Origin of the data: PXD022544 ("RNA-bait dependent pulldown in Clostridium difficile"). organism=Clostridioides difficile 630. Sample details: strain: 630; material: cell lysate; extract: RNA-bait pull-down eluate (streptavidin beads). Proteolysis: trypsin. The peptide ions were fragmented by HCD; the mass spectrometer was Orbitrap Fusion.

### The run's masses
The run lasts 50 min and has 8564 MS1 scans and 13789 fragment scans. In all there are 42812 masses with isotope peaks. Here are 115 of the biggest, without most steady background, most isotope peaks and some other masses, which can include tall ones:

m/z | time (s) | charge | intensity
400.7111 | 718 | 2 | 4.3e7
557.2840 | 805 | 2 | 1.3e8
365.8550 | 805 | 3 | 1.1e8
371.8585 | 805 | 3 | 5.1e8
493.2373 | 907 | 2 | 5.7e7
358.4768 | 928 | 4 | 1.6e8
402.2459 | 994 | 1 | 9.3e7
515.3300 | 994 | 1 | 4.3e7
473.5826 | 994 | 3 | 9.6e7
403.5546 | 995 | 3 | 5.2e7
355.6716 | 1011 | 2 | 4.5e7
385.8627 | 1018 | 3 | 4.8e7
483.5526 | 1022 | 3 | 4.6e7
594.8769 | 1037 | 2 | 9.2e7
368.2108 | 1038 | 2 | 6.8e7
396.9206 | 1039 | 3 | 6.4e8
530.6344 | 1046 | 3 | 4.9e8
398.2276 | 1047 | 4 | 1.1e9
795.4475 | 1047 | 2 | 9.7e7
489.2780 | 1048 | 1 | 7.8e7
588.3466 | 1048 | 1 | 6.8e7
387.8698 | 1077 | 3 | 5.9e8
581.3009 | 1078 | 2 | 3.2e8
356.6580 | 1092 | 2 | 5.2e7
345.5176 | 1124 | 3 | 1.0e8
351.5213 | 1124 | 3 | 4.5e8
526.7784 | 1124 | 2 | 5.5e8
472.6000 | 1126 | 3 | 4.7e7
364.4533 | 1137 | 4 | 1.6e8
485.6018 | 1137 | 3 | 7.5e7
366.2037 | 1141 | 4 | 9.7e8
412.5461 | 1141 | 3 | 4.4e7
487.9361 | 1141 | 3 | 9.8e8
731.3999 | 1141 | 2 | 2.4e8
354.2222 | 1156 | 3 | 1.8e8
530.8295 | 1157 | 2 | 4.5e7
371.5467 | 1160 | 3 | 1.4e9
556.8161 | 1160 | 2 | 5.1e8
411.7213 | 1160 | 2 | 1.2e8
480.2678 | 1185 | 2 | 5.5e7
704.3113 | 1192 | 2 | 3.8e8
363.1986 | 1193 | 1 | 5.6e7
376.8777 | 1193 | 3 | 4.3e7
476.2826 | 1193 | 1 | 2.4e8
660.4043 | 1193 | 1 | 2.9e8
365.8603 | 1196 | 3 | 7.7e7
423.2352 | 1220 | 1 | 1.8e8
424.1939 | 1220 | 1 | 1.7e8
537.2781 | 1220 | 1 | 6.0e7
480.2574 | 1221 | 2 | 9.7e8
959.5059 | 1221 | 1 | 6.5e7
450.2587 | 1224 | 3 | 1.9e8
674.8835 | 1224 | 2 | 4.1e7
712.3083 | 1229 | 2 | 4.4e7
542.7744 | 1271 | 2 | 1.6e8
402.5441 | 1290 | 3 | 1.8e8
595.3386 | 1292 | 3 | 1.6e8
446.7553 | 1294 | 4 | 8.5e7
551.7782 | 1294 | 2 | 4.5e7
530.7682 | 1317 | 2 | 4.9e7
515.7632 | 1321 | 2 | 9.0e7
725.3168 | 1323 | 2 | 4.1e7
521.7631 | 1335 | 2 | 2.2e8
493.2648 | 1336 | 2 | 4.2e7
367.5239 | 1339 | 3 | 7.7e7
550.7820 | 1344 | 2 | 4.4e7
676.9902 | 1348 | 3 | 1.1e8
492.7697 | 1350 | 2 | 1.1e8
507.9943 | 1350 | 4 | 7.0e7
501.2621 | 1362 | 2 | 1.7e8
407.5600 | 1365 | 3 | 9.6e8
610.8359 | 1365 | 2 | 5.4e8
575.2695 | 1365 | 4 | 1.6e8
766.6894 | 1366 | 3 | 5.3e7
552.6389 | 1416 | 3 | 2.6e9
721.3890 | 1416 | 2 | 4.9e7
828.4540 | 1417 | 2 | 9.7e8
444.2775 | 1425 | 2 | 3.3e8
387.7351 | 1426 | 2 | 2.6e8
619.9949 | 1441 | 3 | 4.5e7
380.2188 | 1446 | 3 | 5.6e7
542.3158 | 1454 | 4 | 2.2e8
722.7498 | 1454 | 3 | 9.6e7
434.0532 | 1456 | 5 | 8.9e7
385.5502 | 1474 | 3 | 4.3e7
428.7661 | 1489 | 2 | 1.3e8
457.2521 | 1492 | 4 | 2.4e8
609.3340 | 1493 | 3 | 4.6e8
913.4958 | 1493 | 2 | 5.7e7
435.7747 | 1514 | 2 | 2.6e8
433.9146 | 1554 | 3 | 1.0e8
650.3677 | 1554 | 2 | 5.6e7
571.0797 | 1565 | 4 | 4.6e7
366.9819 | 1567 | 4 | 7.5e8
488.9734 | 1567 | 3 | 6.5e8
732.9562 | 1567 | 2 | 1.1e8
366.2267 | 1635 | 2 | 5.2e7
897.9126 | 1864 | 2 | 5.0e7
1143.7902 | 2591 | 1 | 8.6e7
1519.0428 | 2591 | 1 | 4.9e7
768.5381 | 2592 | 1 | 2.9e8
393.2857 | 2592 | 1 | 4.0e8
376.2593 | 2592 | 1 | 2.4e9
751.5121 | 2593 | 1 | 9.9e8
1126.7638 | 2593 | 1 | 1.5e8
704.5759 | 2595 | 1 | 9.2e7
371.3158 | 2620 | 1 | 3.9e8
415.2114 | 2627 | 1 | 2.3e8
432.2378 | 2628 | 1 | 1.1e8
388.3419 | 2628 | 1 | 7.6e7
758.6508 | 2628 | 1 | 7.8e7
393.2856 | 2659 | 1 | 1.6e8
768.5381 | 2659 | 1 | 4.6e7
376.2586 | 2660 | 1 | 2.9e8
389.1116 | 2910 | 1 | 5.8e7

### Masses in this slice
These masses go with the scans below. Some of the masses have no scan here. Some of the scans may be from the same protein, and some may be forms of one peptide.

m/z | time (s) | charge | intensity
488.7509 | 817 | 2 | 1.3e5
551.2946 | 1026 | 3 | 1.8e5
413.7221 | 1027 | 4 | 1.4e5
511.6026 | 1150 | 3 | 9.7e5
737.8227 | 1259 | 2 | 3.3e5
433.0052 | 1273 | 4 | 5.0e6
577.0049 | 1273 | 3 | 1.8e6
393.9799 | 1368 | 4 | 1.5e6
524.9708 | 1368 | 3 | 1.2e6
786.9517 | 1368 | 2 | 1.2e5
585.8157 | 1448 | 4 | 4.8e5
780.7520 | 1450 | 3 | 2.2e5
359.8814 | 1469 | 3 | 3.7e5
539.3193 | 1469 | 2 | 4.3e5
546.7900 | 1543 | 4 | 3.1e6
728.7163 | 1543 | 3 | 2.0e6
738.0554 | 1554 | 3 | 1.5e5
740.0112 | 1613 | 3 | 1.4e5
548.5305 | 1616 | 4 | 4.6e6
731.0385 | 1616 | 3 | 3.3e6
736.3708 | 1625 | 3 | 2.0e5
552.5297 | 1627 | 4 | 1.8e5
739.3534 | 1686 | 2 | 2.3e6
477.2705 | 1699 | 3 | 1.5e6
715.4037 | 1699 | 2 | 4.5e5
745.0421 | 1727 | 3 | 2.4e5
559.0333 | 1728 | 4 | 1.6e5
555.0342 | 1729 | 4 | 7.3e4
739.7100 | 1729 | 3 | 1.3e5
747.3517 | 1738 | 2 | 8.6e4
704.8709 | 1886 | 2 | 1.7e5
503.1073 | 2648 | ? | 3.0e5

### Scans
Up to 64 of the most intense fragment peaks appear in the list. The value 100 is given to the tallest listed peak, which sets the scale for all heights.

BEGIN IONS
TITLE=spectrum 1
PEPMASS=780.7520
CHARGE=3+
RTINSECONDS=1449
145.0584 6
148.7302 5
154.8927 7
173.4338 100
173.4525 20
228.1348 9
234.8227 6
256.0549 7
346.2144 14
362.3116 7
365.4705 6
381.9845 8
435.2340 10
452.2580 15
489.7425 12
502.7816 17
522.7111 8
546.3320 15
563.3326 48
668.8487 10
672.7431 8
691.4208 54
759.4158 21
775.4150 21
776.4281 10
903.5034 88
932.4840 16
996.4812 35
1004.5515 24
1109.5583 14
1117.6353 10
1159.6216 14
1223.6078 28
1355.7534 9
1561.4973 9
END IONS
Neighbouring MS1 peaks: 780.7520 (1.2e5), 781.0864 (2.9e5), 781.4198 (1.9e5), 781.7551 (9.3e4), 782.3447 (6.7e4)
Peak labels:
y7: 903.5034
y5: 691.4208
y4: 563.3326
b8: 996.4812
b10: 1223.6078
y8: 1004.5515
precursor-CH4SO+++: 759.4158
y8++: 502.7816
b8-CH4SO: 932.4840
y7++: 452.2580
b4: 546.3320
b9: 1109.5583
y5++: 346.2144
b8-H2O++: 489.7425
b11++: 668.8487
y9: 1117.6353
LN internal: 228.1348
Potential peptides:
1) RILYSM[+15.9949]SELNLTPDKPYRK [90%]
Source protein: DNA gyrase subunit A (gyrA, Q18C90)

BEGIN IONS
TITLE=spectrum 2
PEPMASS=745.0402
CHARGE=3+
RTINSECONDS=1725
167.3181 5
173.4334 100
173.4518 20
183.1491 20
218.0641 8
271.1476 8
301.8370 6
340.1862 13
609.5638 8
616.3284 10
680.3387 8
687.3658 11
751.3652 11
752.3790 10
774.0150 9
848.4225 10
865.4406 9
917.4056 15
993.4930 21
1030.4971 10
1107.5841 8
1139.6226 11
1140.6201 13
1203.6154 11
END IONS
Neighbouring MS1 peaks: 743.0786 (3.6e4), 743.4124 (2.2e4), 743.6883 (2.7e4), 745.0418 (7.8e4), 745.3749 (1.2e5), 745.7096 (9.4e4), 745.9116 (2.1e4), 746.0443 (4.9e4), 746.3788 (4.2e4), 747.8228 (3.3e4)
Peak labels:
y8: 993.4930
b7: 917.4056
PIE internal: 340.1862
y10: 1203.6154
y6: 751.3652
y6-CH4SO: 687.3658
y5-CH4SO: 616.3284
b8: 1030.4971
y5: 680.3387
Potential peptides:
1) [+42.0106]-M[+15.9949]EENNKILPIEIAEEM[+15.9949]KK [90%]
Source protein: DNA gyrase subunit A (gyrA, Q18C90)

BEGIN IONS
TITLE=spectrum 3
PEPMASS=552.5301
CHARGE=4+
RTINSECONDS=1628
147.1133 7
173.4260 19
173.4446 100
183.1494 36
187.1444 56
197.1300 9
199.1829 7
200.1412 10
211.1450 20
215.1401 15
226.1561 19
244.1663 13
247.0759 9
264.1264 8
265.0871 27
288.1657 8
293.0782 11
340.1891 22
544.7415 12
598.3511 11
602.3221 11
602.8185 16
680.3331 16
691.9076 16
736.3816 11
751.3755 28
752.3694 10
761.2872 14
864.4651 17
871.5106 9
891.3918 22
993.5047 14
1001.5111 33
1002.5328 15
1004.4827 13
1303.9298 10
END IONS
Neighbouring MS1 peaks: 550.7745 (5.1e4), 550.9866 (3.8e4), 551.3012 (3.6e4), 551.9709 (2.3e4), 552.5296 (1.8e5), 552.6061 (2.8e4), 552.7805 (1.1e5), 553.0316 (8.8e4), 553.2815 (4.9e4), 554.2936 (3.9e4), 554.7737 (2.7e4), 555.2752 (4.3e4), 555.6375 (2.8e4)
Peak labels:
y6: 751.3755
a2: 265.0871
PIE internal: 340.1891
b7: 891.3918
y7: 864.4651
y10++ isotope: 602.8185
y5: 680.3331
y8: 993.5047
b6-NH3: 761.2872
b8: 1004.4827
y10++: 602.3221
b2: 293.0782
y1: 147.1133
Potential peptides:
1) M[+31.9898]EENNKILPIEIAEEM[+15.9949]KK [40%]
2) anything else [60%]
Source protein: DNA gyrase subunit A (gyrA, Q18C90), if the peptide is right

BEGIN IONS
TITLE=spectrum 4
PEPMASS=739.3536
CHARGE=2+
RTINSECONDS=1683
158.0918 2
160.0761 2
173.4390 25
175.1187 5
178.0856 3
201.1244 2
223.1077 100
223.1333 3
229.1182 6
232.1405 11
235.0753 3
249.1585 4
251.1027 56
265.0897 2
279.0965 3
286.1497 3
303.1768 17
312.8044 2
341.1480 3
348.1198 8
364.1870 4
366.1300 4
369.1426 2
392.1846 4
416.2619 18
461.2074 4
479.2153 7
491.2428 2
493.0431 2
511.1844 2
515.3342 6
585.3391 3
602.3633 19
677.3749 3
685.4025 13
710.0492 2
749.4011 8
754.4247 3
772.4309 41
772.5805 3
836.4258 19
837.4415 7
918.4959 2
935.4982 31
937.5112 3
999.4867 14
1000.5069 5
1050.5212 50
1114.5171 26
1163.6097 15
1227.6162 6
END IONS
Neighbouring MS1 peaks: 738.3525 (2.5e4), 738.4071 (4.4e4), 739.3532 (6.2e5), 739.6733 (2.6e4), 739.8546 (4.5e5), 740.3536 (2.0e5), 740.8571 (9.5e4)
Peak labels:
a2: 223.1077
b2: 251.1027
y10-CH4SO: 1050.5212
y8-CH4SO: 772.4309
y9-CH4SO: 935.4982
y10: 1114.5171
y8: 836.4258
y6: 602.3633
y4: 416.2619
y3: 303.1768
y11-CH4SO: 1163.6097
y9: 999.4867
y7-CH4SO: 685.4025
y2: 232.1405
y7: 749.4011
DYS-H2O internal: 348.1198
b4: 479.2153
y5: 515.3342
y11: 1227.6162
ID internal: 229.1182
y1: 175.1187
YID internal: 392.1846
DYS internal: 366.1300
b3: 364.1870
b4-H2O: 461.2074
y3-NH3: 286.1497
SM[+15.9949] internal: 235.0753
y6-NH3: 585.3391
DY internal: 279.0965
ID-CO internal: 201.1244
y9-H2O++: 491.2428
y1-NH3: 158.0918
Potential peptides:
1) SYIDYSM[+15.9949]SVIAGR [99%]
Source protein: DNA gyrase subunit A (gyrA, Q18C90)

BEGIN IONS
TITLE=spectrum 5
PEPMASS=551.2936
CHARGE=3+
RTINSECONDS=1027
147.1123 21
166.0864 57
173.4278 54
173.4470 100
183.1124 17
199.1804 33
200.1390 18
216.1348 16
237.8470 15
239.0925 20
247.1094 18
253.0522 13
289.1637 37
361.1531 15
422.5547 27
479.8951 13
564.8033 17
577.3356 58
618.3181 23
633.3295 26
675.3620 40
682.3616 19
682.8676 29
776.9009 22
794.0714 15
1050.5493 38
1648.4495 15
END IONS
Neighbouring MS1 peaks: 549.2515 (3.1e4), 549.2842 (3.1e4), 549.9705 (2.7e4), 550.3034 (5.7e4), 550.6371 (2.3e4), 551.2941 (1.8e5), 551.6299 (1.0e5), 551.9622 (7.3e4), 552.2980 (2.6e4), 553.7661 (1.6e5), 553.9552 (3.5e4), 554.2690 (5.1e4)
Peak labels:
y5: 577.3356
y10: 1050.5493
y5++: 289.1637
y14++: 776.9009
y1: 147.1123
b2: 247.1094
b2-CH4SO: 183.1124
b3: 361.1531
Potential peptides:
1) VM[+15.9949]NLKSDTGINTSKK [85%]
2) anything else [15%]
Source protein: Precursor of the S-layer proteins (slpA, Q183M8)

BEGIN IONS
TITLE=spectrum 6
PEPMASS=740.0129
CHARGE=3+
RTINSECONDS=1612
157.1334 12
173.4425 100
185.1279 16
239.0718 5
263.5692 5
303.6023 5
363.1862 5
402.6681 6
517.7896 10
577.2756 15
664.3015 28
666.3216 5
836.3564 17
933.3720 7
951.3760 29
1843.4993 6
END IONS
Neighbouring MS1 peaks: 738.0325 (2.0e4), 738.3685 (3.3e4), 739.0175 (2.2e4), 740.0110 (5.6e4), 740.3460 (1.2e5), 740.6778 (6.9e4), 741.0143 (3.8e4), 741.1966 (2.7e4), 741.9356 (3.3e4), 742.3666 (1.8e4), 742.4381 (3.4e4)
Peak labels:
y9: 951.3760
y6: 664.3015
y8: 836.3564
b2: 185.1279
y5: 577.2756
a2: 157.1334
y9-H2O: 933.3720
Potential peptides:
1) ALLVDGHGNFGSVDGDSPASM[+15.9949]R [60%]
2) anything else [40%]
Source protein: a variant or close relative of DNA gyrase subunit A (gyrA, Q18C90), if the peptide is right

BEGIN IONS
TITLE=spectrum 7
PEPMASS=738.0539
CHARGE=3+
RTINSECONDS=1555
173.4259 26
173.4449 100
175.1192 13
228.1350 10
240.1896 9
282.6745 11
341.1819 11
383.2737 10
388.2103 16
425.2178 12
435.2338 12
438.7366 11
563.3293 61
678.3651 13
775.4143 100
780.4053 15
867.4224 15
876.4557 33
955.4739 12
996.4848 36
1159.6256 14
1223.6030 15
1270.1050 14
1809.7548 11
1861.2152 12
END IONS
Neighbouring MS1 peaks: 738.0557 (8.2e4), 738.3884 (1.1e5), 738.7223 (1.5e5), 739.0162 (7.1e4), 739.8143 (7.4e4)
Compared with scan 1, this peptide measures about 128.09 Da lighter. Shared peaks include that scan's b8 and b10. Moved by the same mass, divided by the ion's charge: that scan's y4 to 435.2338 (y3 here), y5 to 563.3293 (y4 here), y7 to 775.4143 (y6 here), y7++ to 388.2103 (y6++ here), y8 to 876.4557 (y7 here).
Peak labels:
y6: 775.4143
y4: 563.3293
b8: 996.4848
y7: 876.4557
y6++: 388.2103
b7: 867.4224
b10: 1223.6030
b6: 780.4053
y1: 175.1192
y5: 678.3651
y3: 435.2338
b7-H2O++: 425.2178
y7++: 438.7366
PDK internal: 341.1819
b3: 383.2737
LN internal: 228.1350
Potential peptides:
1) RILYSM[+15.9949]SELNLTPDKPYR [99%]
Source protein: DNA gyrase subunit A (gyrA, Q18C90)

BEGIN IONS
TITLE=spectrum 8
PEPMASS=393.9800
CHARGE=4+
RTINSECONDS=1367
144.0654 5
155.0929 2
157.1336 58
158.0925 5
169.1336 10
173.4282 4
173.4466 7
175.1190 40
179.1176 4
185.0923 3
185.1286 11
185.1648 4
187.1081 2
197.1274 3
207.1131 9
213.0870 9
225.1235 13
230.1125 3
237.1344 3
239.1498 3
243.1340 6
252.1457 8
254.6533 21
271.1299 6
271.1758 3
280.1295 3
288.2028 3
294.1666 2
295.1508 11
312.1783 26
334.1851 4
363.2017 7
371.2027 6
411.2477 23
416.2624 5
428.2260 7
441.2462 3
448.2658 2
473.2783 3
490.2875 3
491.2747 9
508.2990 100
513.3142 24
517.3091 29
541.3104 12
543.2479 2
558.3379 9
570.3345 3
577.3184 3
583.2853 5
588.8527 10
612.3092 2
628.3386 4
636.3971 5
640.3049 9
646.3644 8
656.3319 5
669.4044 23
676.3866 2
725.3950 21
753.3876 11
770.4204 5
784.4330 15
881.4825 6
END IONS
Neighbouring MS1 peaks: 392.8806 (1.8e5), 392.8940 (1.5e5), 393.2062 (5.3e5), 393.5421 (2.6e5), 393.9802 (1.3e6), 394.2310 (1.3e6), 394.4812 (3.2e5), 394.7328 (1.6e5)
Peak labels:
y4: 508.2990
a2: 157.1336
y1: 175.1190
y2: 312.1783
y3: 411.2477
y4++: 254.6533
y2-NH3: 295.1508
b2: 185.1286
PV-CO internal: 169.1336
y10++: 588.8527
PD internal: 213.0870
PDVRDG internal: 640.3049
y4-NH3: 491.2747
y11++: 646.3644
VRDG internal: 428.2260
DVR internal: 371.2027
y1-NH3: 158.0925
PDVRD internal: 583.2853
y5: 636.3971
PVH internal: 334.1851
PV internal: 197.1274
y4-H2O: 490.2875
PD-CO internal: 185.0923
VH internal: 237.1344
y2-H2O: 294.1666
Potential peptides:
1) ALPDVRDGLKPVHR [99%]
Source protein: DNA gyrase subunit A (gyrA, Q18C90)

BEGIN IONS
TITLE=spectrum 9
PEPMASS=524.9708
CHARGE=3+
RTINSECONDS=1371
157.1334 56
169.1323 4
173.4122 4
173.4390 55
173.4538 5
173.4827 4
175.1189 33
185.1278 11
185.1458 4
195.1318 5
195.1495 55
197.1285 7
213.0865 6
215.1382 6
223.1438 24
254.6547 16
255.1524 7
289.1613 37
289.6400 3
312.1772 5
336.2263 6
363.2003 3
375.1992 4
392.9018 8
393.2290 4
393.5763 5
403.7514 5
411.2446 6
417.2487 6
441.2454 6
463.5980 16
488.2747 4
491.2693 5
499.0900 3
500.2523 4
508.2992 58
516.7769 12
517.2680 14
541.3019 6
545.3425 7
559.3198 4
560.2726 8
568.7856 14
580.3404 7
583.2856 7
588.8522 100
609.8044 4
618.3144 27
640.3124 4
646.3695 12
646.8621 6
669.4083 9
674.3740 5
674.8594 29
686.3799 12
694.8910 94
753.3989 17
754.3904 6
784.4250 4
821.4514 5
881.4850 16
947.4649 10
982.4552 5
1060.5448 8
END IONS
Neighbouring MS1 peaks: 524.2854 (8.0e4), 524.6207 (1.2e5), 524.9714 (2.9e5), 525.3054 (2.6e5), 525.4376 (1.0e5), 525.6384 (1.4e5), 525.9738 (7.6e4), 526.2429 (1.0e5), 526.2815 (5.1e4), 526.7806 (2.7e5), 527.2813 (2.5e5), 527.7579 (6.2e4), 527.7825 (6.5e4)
The same neutral mass as scan 8, at another charge and at about the same time. Recurring here: that scan's b2, y1, y2, y3, y4, y4++, y10++ and y11++.
Peak labels:
y10++: 588.8522
y12++: 694.8910
y4: 508.2992
a2: 157.1334
y1: 175.1189
y12+++: 463.5980
y4++: 254.6547
y12-NH3++: 686.3799
y11++: 646.3695
b2: 185.1278
PDVRD internal: 583.2856
y10-NH3++: 580.3404
PV internal: 197.1285
y3: 411.2446
PD internal: 213.0865
y4-NH3: 491.2693
y2: 312.1772
y7++: 403.7514
b7-H2O++: 375.1992
PV-CO internal: 169.1323
Potential peptides:
1) ALPDVRDGLKPVHR [99%]
Source protein: DNA gyrase subunit A (gyrA, Q18C90)

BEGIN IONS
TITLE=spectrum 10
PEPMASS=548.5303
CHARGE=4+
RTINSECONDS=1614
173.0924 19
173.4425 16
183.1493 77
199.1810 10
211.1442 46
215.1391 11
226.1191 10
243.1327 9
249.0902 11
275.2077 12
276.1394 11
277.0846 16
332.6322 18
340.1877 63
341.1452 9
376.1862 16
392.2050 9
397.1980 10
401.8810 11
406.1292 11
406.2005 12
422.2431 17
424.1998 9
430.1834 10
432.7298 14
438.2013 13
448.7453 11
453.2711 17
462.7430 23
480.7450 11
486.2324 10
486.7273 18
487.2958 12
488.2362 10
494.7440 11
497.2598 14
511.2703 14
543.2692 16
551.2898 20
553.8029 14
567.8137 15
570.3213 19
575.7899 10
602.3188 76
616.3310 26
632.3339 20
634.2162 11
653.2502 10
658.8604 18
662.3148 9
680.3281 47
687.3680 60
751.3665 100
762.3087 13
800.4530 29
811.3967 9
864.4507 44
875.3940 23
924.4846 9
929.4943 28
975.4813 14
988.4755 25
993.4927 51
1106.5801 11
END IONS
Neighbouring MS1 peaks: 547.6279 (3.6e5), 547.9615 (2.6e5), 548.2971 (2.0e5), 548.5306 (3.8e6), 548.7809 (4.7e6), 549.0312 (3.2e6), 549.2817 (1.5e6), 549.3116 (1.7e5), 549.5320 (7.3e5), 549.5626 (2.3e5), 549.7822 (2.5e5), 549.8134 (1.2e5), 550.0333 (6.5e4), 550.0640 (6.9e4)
Against scan 2, the neutral mass is about 42.01 Da lighter. Recurring here: that scan's y5, y6 and y8. Shifted by that mass: that scan's b7 to 875.3940, b8 to 988.4755.
Peak labels:
y6: 751.3665
LP-CO internal: 183.1493
y10++: 602.3188
PIE internal: 340.1877
y6-CH4SO: 687.3680
y8: 993.4927
y5: 680.3281
LP internal: 211.1442
y7: 864.4507
y7-CH4SO: 800.4530
y8-CH4SO: 929.4943
y5-CH4SO: 616.3310
b8: 988.4755
b7: 875.3940
y4: 551.2898
y10-CH4SO++: 570.3213
y11++: 658.8604
y3: 422.2431
LPIE internal: 453.2711
y6++: 376.1862
b9++: 543.2692
b2: 277.0846
y8-H2O: 975.4813
y7++: 432.7298
b7++: 438.2013
b6: 762.3087
y2: 275.2077
IE-CO internal: 215.1391
b8++: 494.7440
b3: 406.1292
a2: 249.0902
M[+15.9949]K internal: 276.1394
b5: 634.2162
y9: 1106.5801
y10+++: 401.8810
b8-NH3++: 486.2324
b7-CH4SO: 811.3967
IE internal: 243.1327
b8-CH4SO: 924.4846
y5-H2O: 662.3148
Potential peptides:
1) M[+15.9949]EENNKILPIEIAEEM[+15.9949]KK [99%]
Source protein: DNA gyrase subunit A (gyrA, Q18C90)

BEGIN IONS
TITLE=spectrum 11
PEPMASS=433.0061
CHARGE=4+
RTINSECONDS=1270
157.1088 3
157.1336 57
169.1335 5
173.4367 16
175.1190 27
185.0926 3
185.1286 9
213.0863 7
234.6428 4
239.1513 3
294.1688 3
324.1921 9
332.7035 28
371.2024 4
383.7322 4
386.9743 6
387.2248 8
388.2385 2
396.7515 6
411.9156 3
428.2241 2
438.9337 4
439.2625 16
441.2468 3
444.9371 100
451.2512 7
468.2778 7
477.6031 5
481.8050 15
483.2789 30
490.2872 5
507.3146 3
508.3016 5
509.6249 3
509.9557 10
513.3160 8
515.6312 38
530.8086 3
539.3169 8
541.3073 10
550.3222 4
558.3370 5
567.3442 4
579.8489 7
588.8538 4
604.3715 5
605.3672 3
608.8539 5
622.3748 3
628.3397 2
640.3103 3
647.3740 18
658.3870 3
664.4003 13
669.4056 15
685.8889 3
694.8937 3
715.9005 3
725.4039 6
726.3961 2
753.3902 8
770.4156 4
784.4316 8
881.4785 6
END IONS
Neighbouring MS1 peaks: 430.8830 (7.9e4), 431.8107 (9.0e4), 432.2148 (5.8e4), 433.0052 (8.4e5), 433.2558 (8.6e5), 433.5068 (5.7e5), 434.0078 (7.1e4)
Relative to scan 8, the neutral mass is about 156.10 Da heavier. Shared peaks include that scan's b2 and y1. Shifted by that mass, divided by the ion's charge: that scan's y2 to 468.2778 (y3 here), y3 to 567.3442 (y4 here), y4 to 664.4003 (y5 here), y4++ to 332.7035 (y5++ here).
Peak labels:
y11+++: 444.9371
a2: 157.1336
y13+++: 515.6312
y12+++: 483.2789
y5++: 332.7035
y1: 175.1190
y5-NH3: 647.3740
y8++: 481.8050
y5: 664.4003
y5-NH3++: 324.1921
b2: 185.1286
y9++: 539.3169
y13++++ isotope: 387.2248
y3-NH3: 451.2512
y3: 468.2778
PD internal: 213.0863
y13++++: 386.9743
y6++: 396.7515
PVHR internal: 490.2872
y10-NH3++: 608.8539
DVR internal: 371.2024
y4: 567.3442
y3++: 234.6428
y4-NH3: 550.3222
y12-NH3++: 715.9005
PD-CO internal: 185.0926
y9-NH3++: 530.8086
y1-H2O: 157.1088
y10+++: 411.9156
HR internal: 294.1688
y11-NH3++: 658.3870
y6-NH3++: 388.2385
VRDG internal: 428.2241
Potential peptides:
1) ALPDVRDGLKPVHRR [99%]
Source protein: DNA gyrase subunit A (gyrA, Q18C90)

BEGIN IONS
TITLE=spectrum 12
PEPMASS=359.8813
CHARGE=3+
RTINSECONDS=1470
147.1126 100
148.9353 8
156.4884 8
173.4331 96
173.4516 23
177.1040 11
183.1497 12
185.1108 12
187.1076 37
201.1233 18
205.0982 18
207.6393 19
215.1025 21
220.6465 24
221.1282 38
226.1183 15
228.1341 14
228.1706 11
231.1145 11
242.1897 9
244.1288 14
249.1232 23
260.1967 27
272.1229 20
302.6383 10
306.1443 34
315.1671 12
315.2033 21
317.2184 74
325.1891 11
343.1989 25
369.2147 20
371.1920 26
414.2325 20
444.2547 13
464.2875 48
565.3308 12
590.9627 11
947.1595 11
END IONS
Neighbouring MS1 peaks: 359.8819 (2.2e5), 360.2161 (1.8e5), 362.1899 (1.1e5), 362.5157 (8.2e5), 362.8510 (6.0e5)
Peak labels:
y1: 147.1126
y3: 317.2184
y4: 464.2875
TFG internal: 306.1443
y2: 260.1967
b3: 343.1989
a3: 315.2033
KDVA internal: 414.2325
y5: 565.3308
b2: 228.1706
b3-H2O: 325.1891
Potential peptides:
1) VKDVATFGLK [99%]
Source protein: Precursor of the S-layer proteins (slpA, Q183M8)

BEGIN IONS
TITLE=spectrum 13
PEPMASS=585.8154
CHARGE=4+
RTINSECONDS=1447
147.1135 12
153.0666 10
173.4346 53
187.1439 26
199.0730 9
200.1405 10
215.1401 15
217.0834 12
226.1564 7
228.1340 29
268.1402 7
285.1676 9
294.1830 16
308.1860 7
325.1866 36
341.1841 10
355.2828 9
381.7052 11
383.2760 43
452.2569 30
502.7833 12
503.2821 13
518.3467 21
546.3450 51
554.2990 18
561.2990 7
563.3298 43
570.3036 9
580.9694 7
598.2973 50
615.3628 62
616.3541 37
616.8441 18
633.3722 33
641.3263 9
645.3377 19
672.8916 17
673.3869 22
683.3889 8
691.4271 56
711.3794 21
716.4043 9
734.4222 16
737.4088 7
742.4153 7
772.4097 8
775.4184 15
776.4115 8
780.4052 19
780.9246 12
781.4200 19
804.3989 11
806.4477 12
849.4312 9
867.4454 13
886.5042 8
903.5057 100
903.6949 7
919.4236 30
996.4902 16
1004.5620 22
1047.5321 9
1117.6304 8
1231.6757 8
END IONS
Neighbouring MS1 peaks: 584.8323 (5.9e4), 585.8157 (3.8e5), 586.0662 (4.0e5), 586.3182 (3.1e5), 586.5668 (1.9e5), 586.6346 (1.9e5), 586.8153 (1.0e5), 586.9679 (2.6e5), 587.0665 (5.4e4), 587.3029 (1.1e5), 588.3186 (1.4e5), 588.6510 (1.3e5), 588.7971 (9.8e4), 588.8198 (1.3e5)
The same neutral mass as scan 1, in a different charge state and at about the same time. Recurring here: that scan's b8, y4, y5, y7, y7++, y8, y8++ and y9.
Peak labels:
y7: 903.5057
b5-H2O: 615.3628
y5: 691.4271
b4: 546.3450
b3: 383.2760
y4: 563.3298
y10++: 616.3541
b5: 633.3722
y7++: 452.2569
LN internal: 228.1340
LT-CO internal: 187.1439
y8: 1004.5620
y11++ isotope: 673.3869
a4: 518.3467
y13++ isotope: 781.4200
b6: 780.4052
y11++: 672.8916
b8: 996.4902
LT internal: 215.1401
y8++ isotope: 503.2821
b7: 867.4454
y1: 147.1135
y8++: 502.7833
y6: 806.4477
y13++: 780.9246
SE internal: 217.0834
b6-H2O++: 381.7052
LN-CO internal: 200.1405
PDK internal: 341.1841
b7-H2O: 849.4312
SE-H2O internal: 199.0730
a3: 355.2828
y13-NH3++: 772.4097
y9: 1117.6304
y10: 1231.6757
b5-H2O++: 308.1860
KP internal: 226.1564
y12++: 737.4088
Potential peptides:
1) RILYSM[+15.9949]SELNLTPDKPYRK [99%]
Source protein: DNA gyrase subunit A (gyrA, Q18C90)

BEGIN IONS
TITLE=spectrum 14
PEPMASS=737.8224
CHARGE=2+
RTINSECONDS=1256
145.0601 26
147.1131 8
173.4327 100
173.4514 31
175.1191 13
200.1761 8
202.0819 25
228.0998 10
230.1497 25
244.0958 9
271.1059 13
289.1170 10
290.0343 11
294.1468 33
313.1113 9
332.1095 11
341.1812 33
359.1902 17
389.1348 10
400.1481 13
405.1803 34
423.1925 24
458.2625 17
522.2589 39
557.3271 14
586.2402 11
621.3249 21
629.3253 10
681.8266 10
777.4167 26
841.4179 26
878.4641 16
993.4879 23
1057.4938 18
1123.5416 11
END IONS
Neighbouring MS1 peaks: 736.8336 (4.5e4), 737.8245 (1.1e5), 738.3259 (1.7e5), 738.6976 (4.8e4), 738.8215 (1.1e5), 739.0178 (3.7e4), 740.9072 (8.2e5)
Peak labels:
y4: 522.2589
y3-H2O: 405.1803
y2: 294.1468
y7: 841.4179
y7-CH4SO: 777.4167
b2: 145.0601
b3: 202.0819
y2-CH4SO: 230.1497
y3: 423.1925
y9-CH4SO: 993.4879
y5: 621.3249
y9: 1057.4938
y3-CH4SO: 359.1902
y4-CH4SO: 458.2625
y8-CH4SO: 878.4641
y5-CH4SO: 557.3271
b4-H2O: 271.1059
b5-H2O: 400.1481
SED internal: 332.1095
b4: 289.1170
y1: 147.1131
Potential peptides:
1) SGGSEDTGYVVEM[+15.9949]K [99%]
Source protein: Precursor of the S-layer proteins (slpA, Q183M8)

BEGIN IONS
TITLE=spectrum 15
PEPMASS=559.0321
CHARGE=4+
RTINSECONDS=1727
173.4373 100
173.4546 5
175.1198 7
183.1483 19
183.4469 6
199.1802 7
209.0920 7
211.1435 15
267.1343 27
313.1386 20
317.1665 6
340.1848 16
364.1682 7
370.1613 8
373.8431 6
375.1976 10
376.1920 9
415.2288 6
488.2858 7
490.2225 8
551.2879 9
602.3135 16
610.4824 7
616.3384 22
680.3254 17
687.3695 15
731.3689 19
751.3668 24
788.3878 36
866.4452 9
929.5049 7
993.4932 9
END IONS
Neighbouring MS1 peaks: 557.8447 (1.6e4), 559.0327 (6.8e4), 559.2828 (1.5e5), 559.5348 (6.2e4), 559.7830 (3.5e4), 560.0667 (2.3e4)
Same neutral mass as scan 2, at another charge and at about the same time. Shared peaks include that scan's y5, y6 and y8.
Peak labels:
y6: 751.3668
y5: 680.3254
y10++: 602.3135
y6-CH4SO: 687.3695
y4: 551.2879
y6++: 376.1920
y8: 993.4932
Potential peptides:
1) [+42.0106]-M[+15.9949]EENNKILPIEIAEEM[+15.9949]KK [90%]
Source protein: DNA gyrase subunit A (gyrA, Q18C90)

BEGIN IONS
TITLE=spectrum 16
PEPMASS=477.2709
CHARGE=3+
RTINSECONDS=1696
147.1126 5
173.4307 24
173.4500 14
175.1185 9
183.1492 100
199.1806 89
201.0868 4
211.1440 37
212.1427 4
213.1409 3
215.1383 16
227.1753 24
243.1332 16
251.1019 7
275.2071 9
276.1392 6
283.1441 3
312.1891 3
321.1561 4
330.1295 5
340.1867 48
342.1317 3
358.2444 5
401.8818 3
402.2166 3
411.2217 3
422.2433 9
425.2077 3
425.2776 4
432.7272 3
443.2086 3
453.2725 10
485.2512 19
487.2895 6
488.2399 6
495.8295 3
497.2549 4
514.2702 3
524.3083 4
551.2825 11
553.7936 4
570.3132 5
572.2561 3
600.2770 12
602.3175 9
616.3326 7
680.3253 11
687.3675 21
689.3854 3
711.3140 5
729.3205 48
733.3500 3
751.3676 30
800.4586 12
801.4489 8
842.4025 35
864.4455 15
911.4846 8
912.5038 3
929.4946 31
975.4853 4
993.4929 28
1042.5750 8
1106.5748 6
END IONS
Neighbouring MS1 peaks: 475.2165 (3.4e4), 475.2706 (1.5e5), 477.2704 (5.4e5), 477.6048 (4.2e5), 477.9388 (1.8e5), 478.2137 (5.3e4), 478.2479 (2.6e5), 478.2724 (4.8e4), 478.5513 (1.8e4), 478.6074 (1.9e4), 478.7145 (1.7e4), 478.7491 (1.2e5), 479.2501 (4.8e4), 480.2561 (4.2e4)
Against scan 10, this peptide measures about 761.30 Da lighter. Shared peaks include that scan's y5, y6, y7, y7++, y8, y9, y10++ and y10+++. Moved by the same mass: that scan's b8 to 227.1753 (b2 here).
Peak labels:
a2: 199.1806
PIE internal: 340.1867
y8-CH4SO: 929.4946
y6: 751.3676
y8: 993.4929
b2: 227.1753
y6-CH4SO: 687.3675
y7: 864.4455
y5: 680.3253
y4: 551.2825
LPIE internal: 453.2725
y2: 275.2071
y10++: 602.3175
y3: 422.2433
y9-CH4SO: 1042.5750
y5-CH4SO: 616.3326
y4-CH4SO: 487.2895
y9: 1106.5748
y8-H2O++: 488.2399
y1: 147.1126
y3-CH4SO: 358.2444
AEE internal: 330.1295
y8++: 497.2549
PIEIA internal: 524.3083
y8-H2O: 975.4853
y9++: 553.7936
y10+++ isotope: 402.2166
y6-H2O: 733.3500
y7++: 432.7272
y10+++: 401.8818
Potential peptides:
1) ILPIEIAEEM[+15.9949]KK [99%]
Source protein: DNA gyrase subunit A (gyrA, Q18C90)

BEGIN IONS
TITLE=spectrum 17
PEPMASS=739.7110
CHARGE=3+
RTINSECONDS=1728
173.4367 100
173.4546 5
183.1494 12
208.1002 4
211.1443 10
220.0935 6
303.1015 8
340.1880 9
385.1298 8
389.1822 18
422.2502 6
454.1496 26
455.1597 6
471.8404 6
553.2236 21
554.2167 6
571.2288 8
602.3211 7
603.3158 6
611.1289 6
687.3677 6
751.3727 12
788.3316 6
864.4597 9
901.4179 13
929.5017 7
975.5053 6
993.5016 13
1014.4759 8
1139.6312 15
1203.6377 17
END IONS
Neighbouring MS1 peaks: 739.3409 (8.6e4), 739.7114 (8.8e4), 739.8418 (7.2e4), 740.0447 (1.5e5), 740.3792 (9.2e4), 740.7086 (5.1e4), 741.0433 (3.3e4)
Relative to scan 2, this peptide measures about 15.99 Da lighter. Recurring here: scan 2's y6, y8 and y10. Moved by the same mass: scan 2's b7 to 901.4179.
Peak labels:
y10: 1203.6377
b7: 901.4179
y8: 993.5016
y6: 751.3727
y7: 864.4597
PIE internal: 340.1880
b2: 303.1015
y8-CH4SO: 929.5017
y10++: 602.3211
y3: 422.2502
b6: 788.3316
Potential peptides:
1) [+42.0106]-MEENNKILPIEIAEEM[+15.9949]KK [90%]
Source protein: DNA gyrase subunit A (gyrA, Q18C90)

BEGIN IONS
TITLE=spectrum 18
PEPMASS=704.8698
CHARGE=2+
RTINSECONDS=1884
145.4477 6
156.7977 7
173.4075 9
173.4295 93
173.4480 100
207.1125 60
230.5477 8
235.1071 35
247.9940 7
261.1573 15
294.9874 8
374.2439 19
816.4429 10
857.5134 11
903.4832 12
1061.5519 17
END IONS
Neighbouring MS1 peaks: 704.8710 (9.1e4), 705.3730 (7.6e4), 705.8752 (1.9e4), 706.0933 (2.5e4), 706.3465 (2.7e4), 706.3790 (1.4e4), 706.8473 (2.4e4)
Peak labels:
a2: 207.1125
b2: 235.1071
y4: 374.2439
y11: 1061.5519
y3: 261.1573
y9: 903.4832
y8: 816.4429
Potential peptides:
1) SFLGTSDVDIIGGK [90%]
Source protein: Precursor of the S-layer proteins (slpA, Q183M8)

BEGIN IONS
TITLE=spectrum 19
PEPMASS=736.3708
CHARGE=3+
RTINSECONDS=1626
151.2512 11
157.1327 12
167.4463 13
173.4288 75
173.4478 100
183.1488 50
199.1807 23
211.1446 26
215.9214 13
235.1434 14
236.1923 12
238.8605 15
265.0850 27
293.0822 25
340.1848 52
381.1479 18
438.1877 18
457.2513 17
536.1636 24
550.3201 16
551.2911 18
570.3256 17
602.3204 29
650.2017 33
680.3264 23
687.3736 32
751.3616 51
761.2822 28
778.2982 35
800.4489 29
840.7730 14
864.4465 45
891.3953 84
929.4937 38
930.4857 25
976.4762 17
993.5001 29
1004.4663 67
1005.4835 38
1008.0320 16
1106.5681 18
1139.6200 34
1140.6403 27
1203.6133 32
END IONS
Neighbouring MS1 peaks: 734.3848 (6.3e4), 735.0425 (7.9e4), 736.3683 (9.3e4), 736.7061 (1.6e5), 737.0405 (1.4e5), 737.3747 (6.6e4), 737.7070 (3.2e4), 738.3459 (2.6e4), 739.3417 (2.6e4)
Against scan 10, this peptide measures about 16.00 Da heavier. Recurring here: scan 10's y4, y5, y6, y7, y8, y9 and y10++. Shifted by that mass: that scan's b2 to 293.0822, b5 to 650.2017, b6 to 778.2982, b7 to 891.3953, b8 to 1004.4663.
Peak labels:
b7: 891.3953
b8: 1004.4663
PIE internal: 340.1848
y6: 751.3616
LP-CO internal: 183.1488
y7: 864.4465
y8-CH4SO: 929.4937
b6: 778.2982
y10-CH4SO: 1139.6200
b5: 650.2017
y10: 1203.6133
y10++: 602.3204
y8: 993.5001
y7-CH4SO: 800.4489
b6-NH3: 761.2822
a2: 265.0850
LP internal: 211.1446
b2: 293.0822
b4: 536.1636
y5: 680.3264
y4: 551.2911
b6-NH3++: 381.1479
y9: 1106.5681
y8-NH3: 976.4762
Potential peptides:
1) M[+31.9898]EENNKILPIEIAEEM[+15.9949]KK [90%]
Source protein: DNA gyrase subunit A (gyrA, Q18C90)

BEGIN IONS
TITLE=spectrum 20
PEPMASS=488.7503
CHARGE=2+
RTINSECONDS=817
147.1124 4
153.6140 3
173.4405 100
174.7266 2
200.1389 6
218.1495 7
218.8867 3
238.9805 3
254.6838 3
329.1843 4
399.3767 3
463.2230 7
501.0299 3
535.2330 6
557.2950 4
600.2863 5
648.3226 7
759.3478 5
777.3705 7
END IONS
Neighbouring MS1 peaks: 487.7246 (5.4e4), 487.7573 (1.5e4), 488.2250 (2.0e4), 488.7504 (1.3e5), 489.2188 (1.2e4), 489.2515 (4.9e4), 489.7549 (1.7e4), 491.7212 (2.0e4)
Peak labels:
y2: 218.1495
y7: 777.3705
y6: 648.3226
y5: 535.2330
b2: 200.1389
b7: 759.3478
y1: 147.1124
b3: 329.1843
Potential peptides:
1) AKEISDDAK [99%]
Source protein: Precursor of the S-layer proteins (slpA, Q183M8)

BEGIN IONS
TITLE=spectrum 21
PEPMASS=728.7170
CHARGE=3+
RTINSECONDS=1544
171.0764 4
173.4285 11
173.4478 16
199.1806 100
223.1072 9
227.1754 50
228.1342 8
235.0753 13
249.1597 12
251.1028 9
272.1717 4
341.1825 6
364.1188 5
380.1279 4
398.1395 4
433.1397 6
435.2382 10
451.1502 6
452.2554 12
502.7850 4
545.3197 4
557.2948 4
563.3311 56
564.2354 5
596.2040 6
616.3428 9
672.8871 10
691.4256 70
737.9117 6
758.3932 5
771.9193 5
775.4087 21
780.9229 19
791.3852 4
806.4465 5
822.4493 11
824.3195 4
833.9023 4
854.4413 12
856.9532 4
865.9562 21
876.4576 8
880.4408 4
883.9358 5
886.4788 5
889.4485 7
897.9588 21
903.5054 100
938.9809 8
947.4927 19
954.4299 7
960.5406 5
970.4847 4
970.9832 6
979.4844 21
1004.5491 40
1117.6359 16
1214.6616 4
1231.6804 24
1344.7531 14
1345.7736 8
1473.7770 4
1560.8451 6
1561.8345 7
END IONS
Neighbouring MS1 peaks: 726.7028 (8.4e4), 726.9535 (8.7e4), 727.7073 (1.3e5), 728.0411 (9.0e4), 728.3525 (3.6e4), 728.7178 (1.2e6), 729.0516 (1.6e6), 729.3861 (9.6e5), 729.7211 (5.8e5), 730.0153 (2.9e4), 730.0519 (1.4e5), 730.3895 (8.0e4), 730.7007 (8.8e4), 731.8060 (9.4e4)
Against scan 13, this peptide measures about 156.10 Da lighter. Recurring here: scan 13's y7++, y8, y8++, y9, y10, y10++, y11++ and y13++. Moved by the same mass: scan 13's b3 to 227.1754 (b2 here).
Peak labels:
y7: 903.5054
a2: 199.1806
y5: 691.4256
y4: 563.3311
b2: 227.1754
y8: 1004.5491
y10: 1231.6804
y15-CH4SO++: 865.9562
y16++: 979.4844
y15++: 897.9588
y13++: 780.9229
y16-CH4SO++: 947.4927
y9: 1117.6359
y11: 1344.7531
SM[+15.9949] internal: 235.0753
y14++: 854.4413
y7++: 452.2554
y11++: 672.8871
YS-CO internal: 223.1072
y10++: 616.3428
YS internal: 251.1028
LN internal: 228.1342
y15-NH3++: 889.4485
SM[+15.9949]SE internal: 451.1502
PDK internal: 341.1825
y16-NH3++: 970.9832
y13: 1560.8451
y6: 806.4465
y7-NH3: 886.4788
M[+15.9949]SE internal: 364.1188
y13-H2O++: 771.9193
YSM[+15.9949]-H2O internal: 380.1279
y16-H2O++: 970.4847
YSM[+15.9949] internal: 398.1395
y8++: 502.7850
y10-NH3: 1214.6616
y4-H2O: 545.3197
Potential peptides:
1) ILYSM[+15.9949]SELNLTPDKPYRK [99%]
Source protein: DNA gyrase subunit A (gyrA, Q18C90)

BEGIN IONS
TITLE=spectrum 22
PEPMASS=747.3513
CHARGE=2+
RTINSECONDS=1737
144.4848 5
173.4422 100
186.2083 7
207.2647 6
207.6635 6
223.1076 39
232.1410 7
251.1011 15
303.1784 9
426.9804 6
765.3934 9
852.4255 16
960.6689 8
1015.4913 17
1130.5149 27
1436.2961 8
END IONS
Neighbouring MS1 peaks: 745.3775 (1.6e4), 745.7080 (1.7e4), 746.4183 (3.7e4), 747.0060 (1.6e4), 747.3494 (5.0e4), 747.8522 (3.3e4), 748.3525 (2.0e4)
Compared with scan 4, the neutral mass is about 16.00 Da heavier. The peaks in common include scan 4's b2, y2 and y3. Shifted by that mass: scan 4's y7 to 765.3934, y8 to 852.4255, y9 to 1015.4913, y10 to 1130.5149.
Peak labels:
a2: 223.1076
y10: 1130.5149
y9: 1015.4913
y8: 852.4255
b2: 251.1011
y3: 303.1784
y7: 765.3934
y2: 232.1410
Potential peptides:
1) SYIDYSM[+31.9898]SVIAGR [85%]
2) anything else [15%]
Source protein: DNA gyrase subunit A (gyrA, Q18C90)

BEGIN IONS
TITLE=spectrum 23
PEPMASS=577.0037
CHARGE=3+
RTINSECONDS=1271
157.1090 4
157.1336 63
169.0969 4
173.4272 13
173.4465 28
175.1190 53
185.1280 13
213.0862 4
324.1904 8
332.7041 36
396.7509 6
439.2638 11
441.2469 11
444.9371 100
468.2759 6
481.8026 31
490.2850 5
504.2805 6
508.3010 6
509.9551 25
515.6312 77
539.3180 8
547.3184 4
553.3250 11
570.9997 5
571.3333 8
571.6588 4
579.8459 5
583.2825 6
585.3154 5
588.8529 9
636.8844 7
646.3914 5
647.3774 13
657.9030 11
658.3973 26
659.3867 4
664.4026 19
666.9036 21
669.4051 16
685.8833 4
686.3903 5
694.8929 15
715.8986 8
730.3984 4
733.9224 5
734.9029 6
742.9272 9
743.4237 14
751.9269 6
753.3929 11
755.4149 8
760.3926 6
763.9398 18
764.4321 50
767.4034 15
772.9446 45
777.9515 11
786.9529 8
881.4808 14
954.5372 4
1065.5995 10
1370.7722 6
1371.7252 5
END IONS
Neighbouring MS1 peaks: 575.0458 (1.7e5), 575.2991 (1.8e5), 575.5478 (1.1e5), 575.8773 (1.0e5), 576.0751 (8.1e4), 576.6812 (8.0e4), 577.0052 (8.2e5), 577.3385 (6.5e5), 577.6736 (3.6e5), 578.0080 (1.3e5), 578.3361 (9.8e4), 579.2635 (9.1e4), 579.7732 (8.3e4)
Same neutral mass as scan 11, in a different charge state and at about the same time. The peaks in common include that scan's y1, y3, y5, y5++, y6++, y8++, y9++ and y13+++.
Peak labels:
y13+++: 515.6312
a2: 157.1336
y1: 175.1190
y13-NH3++: 764.4321
y13++: 772.9446
y5++: 332.7041
y8++: 481.8026
y11-NH3++: 658.3973
y11++: 666.9036
y5: 664.4026
y13-H2O++: 763.9398
b7: 767.4034
y5-NH3: 647.3774
b2: 185.1280
y11-H2O++: 657.9030
b14++: 777.9515
y14+++: 553.3250
b10: 1065.5995
precursor-NH3+++: 571.3333
y12-NH3++: 715.8986
y9++: 539.3180
y5-NH3++: 324.1904
PDVRD internal: 583.2825
y6++: 396.7509
y3: 468.2759
PVHR internal: 490.2850
precursor-H2O+++: 570.9997
y1-H2O: 157.1090
PD internal: 213.0862
Potential peptides:
1) ALPDVRDGLKPVHRR [99%]
Source protein: DNA gyrase subunit A (gyrA, Q18C90)

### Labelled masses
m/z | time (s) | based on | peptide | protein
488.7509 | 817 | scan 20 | AKEISDDAK | slpA
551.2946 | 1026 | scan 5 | VM[+15.9949]NLKSDTGINTSKK | slpA
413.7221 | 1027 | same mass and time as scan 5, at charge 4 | VM[+15.9949]NLKSDTGINTSKK | slpA
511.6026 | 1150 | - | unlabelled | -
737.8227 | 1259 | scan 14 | SGGSEDTGYVVEM[+15.9949]K | slpA
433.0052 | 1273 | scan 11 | ALPDVRDGLKPVHRR | gyrA
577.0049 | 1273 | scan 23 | ALPDVRDGLKPVHRR | gyrA
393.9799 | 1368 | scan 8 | ALPDVRDGLKPVHR | gyrA
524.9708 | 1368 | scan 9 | ALPDVRDGLKPVHR | gyrA
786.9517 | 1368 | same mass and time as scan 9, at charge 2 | ALPDVRDGLKPVHR | gyrA
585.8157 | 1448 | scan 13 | RILYSM[+15.9949]SELNLTPDKPYRK | gyrA
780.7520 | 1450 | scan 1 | RILYSM[+15.9949]SELNLTPDKPYRK | gyrA
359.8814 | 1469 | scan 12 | VKDVATFGLK | slpA
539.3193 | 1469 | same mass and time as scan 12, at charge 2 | VKDVATFGLK | slpA
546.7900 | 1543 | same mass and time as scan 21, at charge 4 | ILYSM[+15.9949]SELNLTPDKPYRK | gyrA
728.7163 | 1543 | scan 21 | ILYSM[+15.9949]SELNLTPDKPYRK | gyrA
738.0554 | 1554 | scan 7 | RILYSM[+15.9949]SELNLTPDKPYR | gyrA
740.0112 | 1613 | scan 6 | ALLVDGHGNFGSVDGDSPASM[+15.9949]R (uncertain) | a variant or close relative of gyrA, if the peptide is right
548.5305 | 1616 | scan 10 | M[+15.9949]EENNKILPIEIAEEM[+15.9949]KK | gyrA
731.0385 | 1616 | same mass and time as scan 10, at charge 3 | M[+15.9949]EENNKILPIEIAEEM[+15.9949]KK | gyrA
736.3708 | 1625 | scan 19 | M[+31.9898]EENNKILPIEIAEEM[+15.9949]KK | gyrA
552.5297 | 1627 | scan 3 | M[+31.9898]EENNKILPIEIAEEM[+15.9949]KK (only a guess) | gyrA, if the peptide is right
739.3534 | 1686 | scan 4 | SYIDYSM[+15.9949]SVIAGR | gyrA
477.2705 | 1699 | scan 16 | ILPIEIAEEM[+15.9949]KK | gyrA
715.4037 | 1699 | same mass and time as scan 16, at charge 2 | ILPIEIAEEM[+15.9949]KK | gyrA
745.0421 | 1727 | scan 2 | [+42.0106]-M[+15.9949]EENNKILPIEIAEEM[+15.9949]KK | gyrA
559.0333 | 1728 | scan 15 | [+42.0106]-M[+15.9949]EENNKILPIEIAEEM[+15.9949]KK | gyrA
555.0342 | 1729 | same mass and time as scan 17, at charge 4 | [+42.0106]-MEENNKILPIEIAEEM[+15.9949]KK | gyrA
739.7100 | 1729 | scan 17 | [+42.0106]-MEENNKILPIEIAEEM[+15.9949]KK | gyrA
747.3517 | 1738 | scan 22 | SYIDYSM[+31.9898]SVIAGR | gyrA
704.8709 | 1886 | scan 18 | SFLGTSDVDIIGGK | slpA
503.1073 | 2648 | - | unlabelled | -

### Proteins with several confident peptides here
- Scans 1, 2, 4, 7, 8, 9, 10, 11, 13, 15, 16, 17, 19, 21, 22 and 23: 8 peptides of DNA gyrase subunit A (gyrA, Q18C90). These scans cover residues 1-64 of its 808 residues. Scans 3 and 6 may belong here too.
- Scans 5, 12, 14, 18 and 20: 5 peptides of Precursor of the S-layer proteins (slpA, Q183M8). These scans cover residues 170-193, 466-480 and 567-589 of its 719 residues.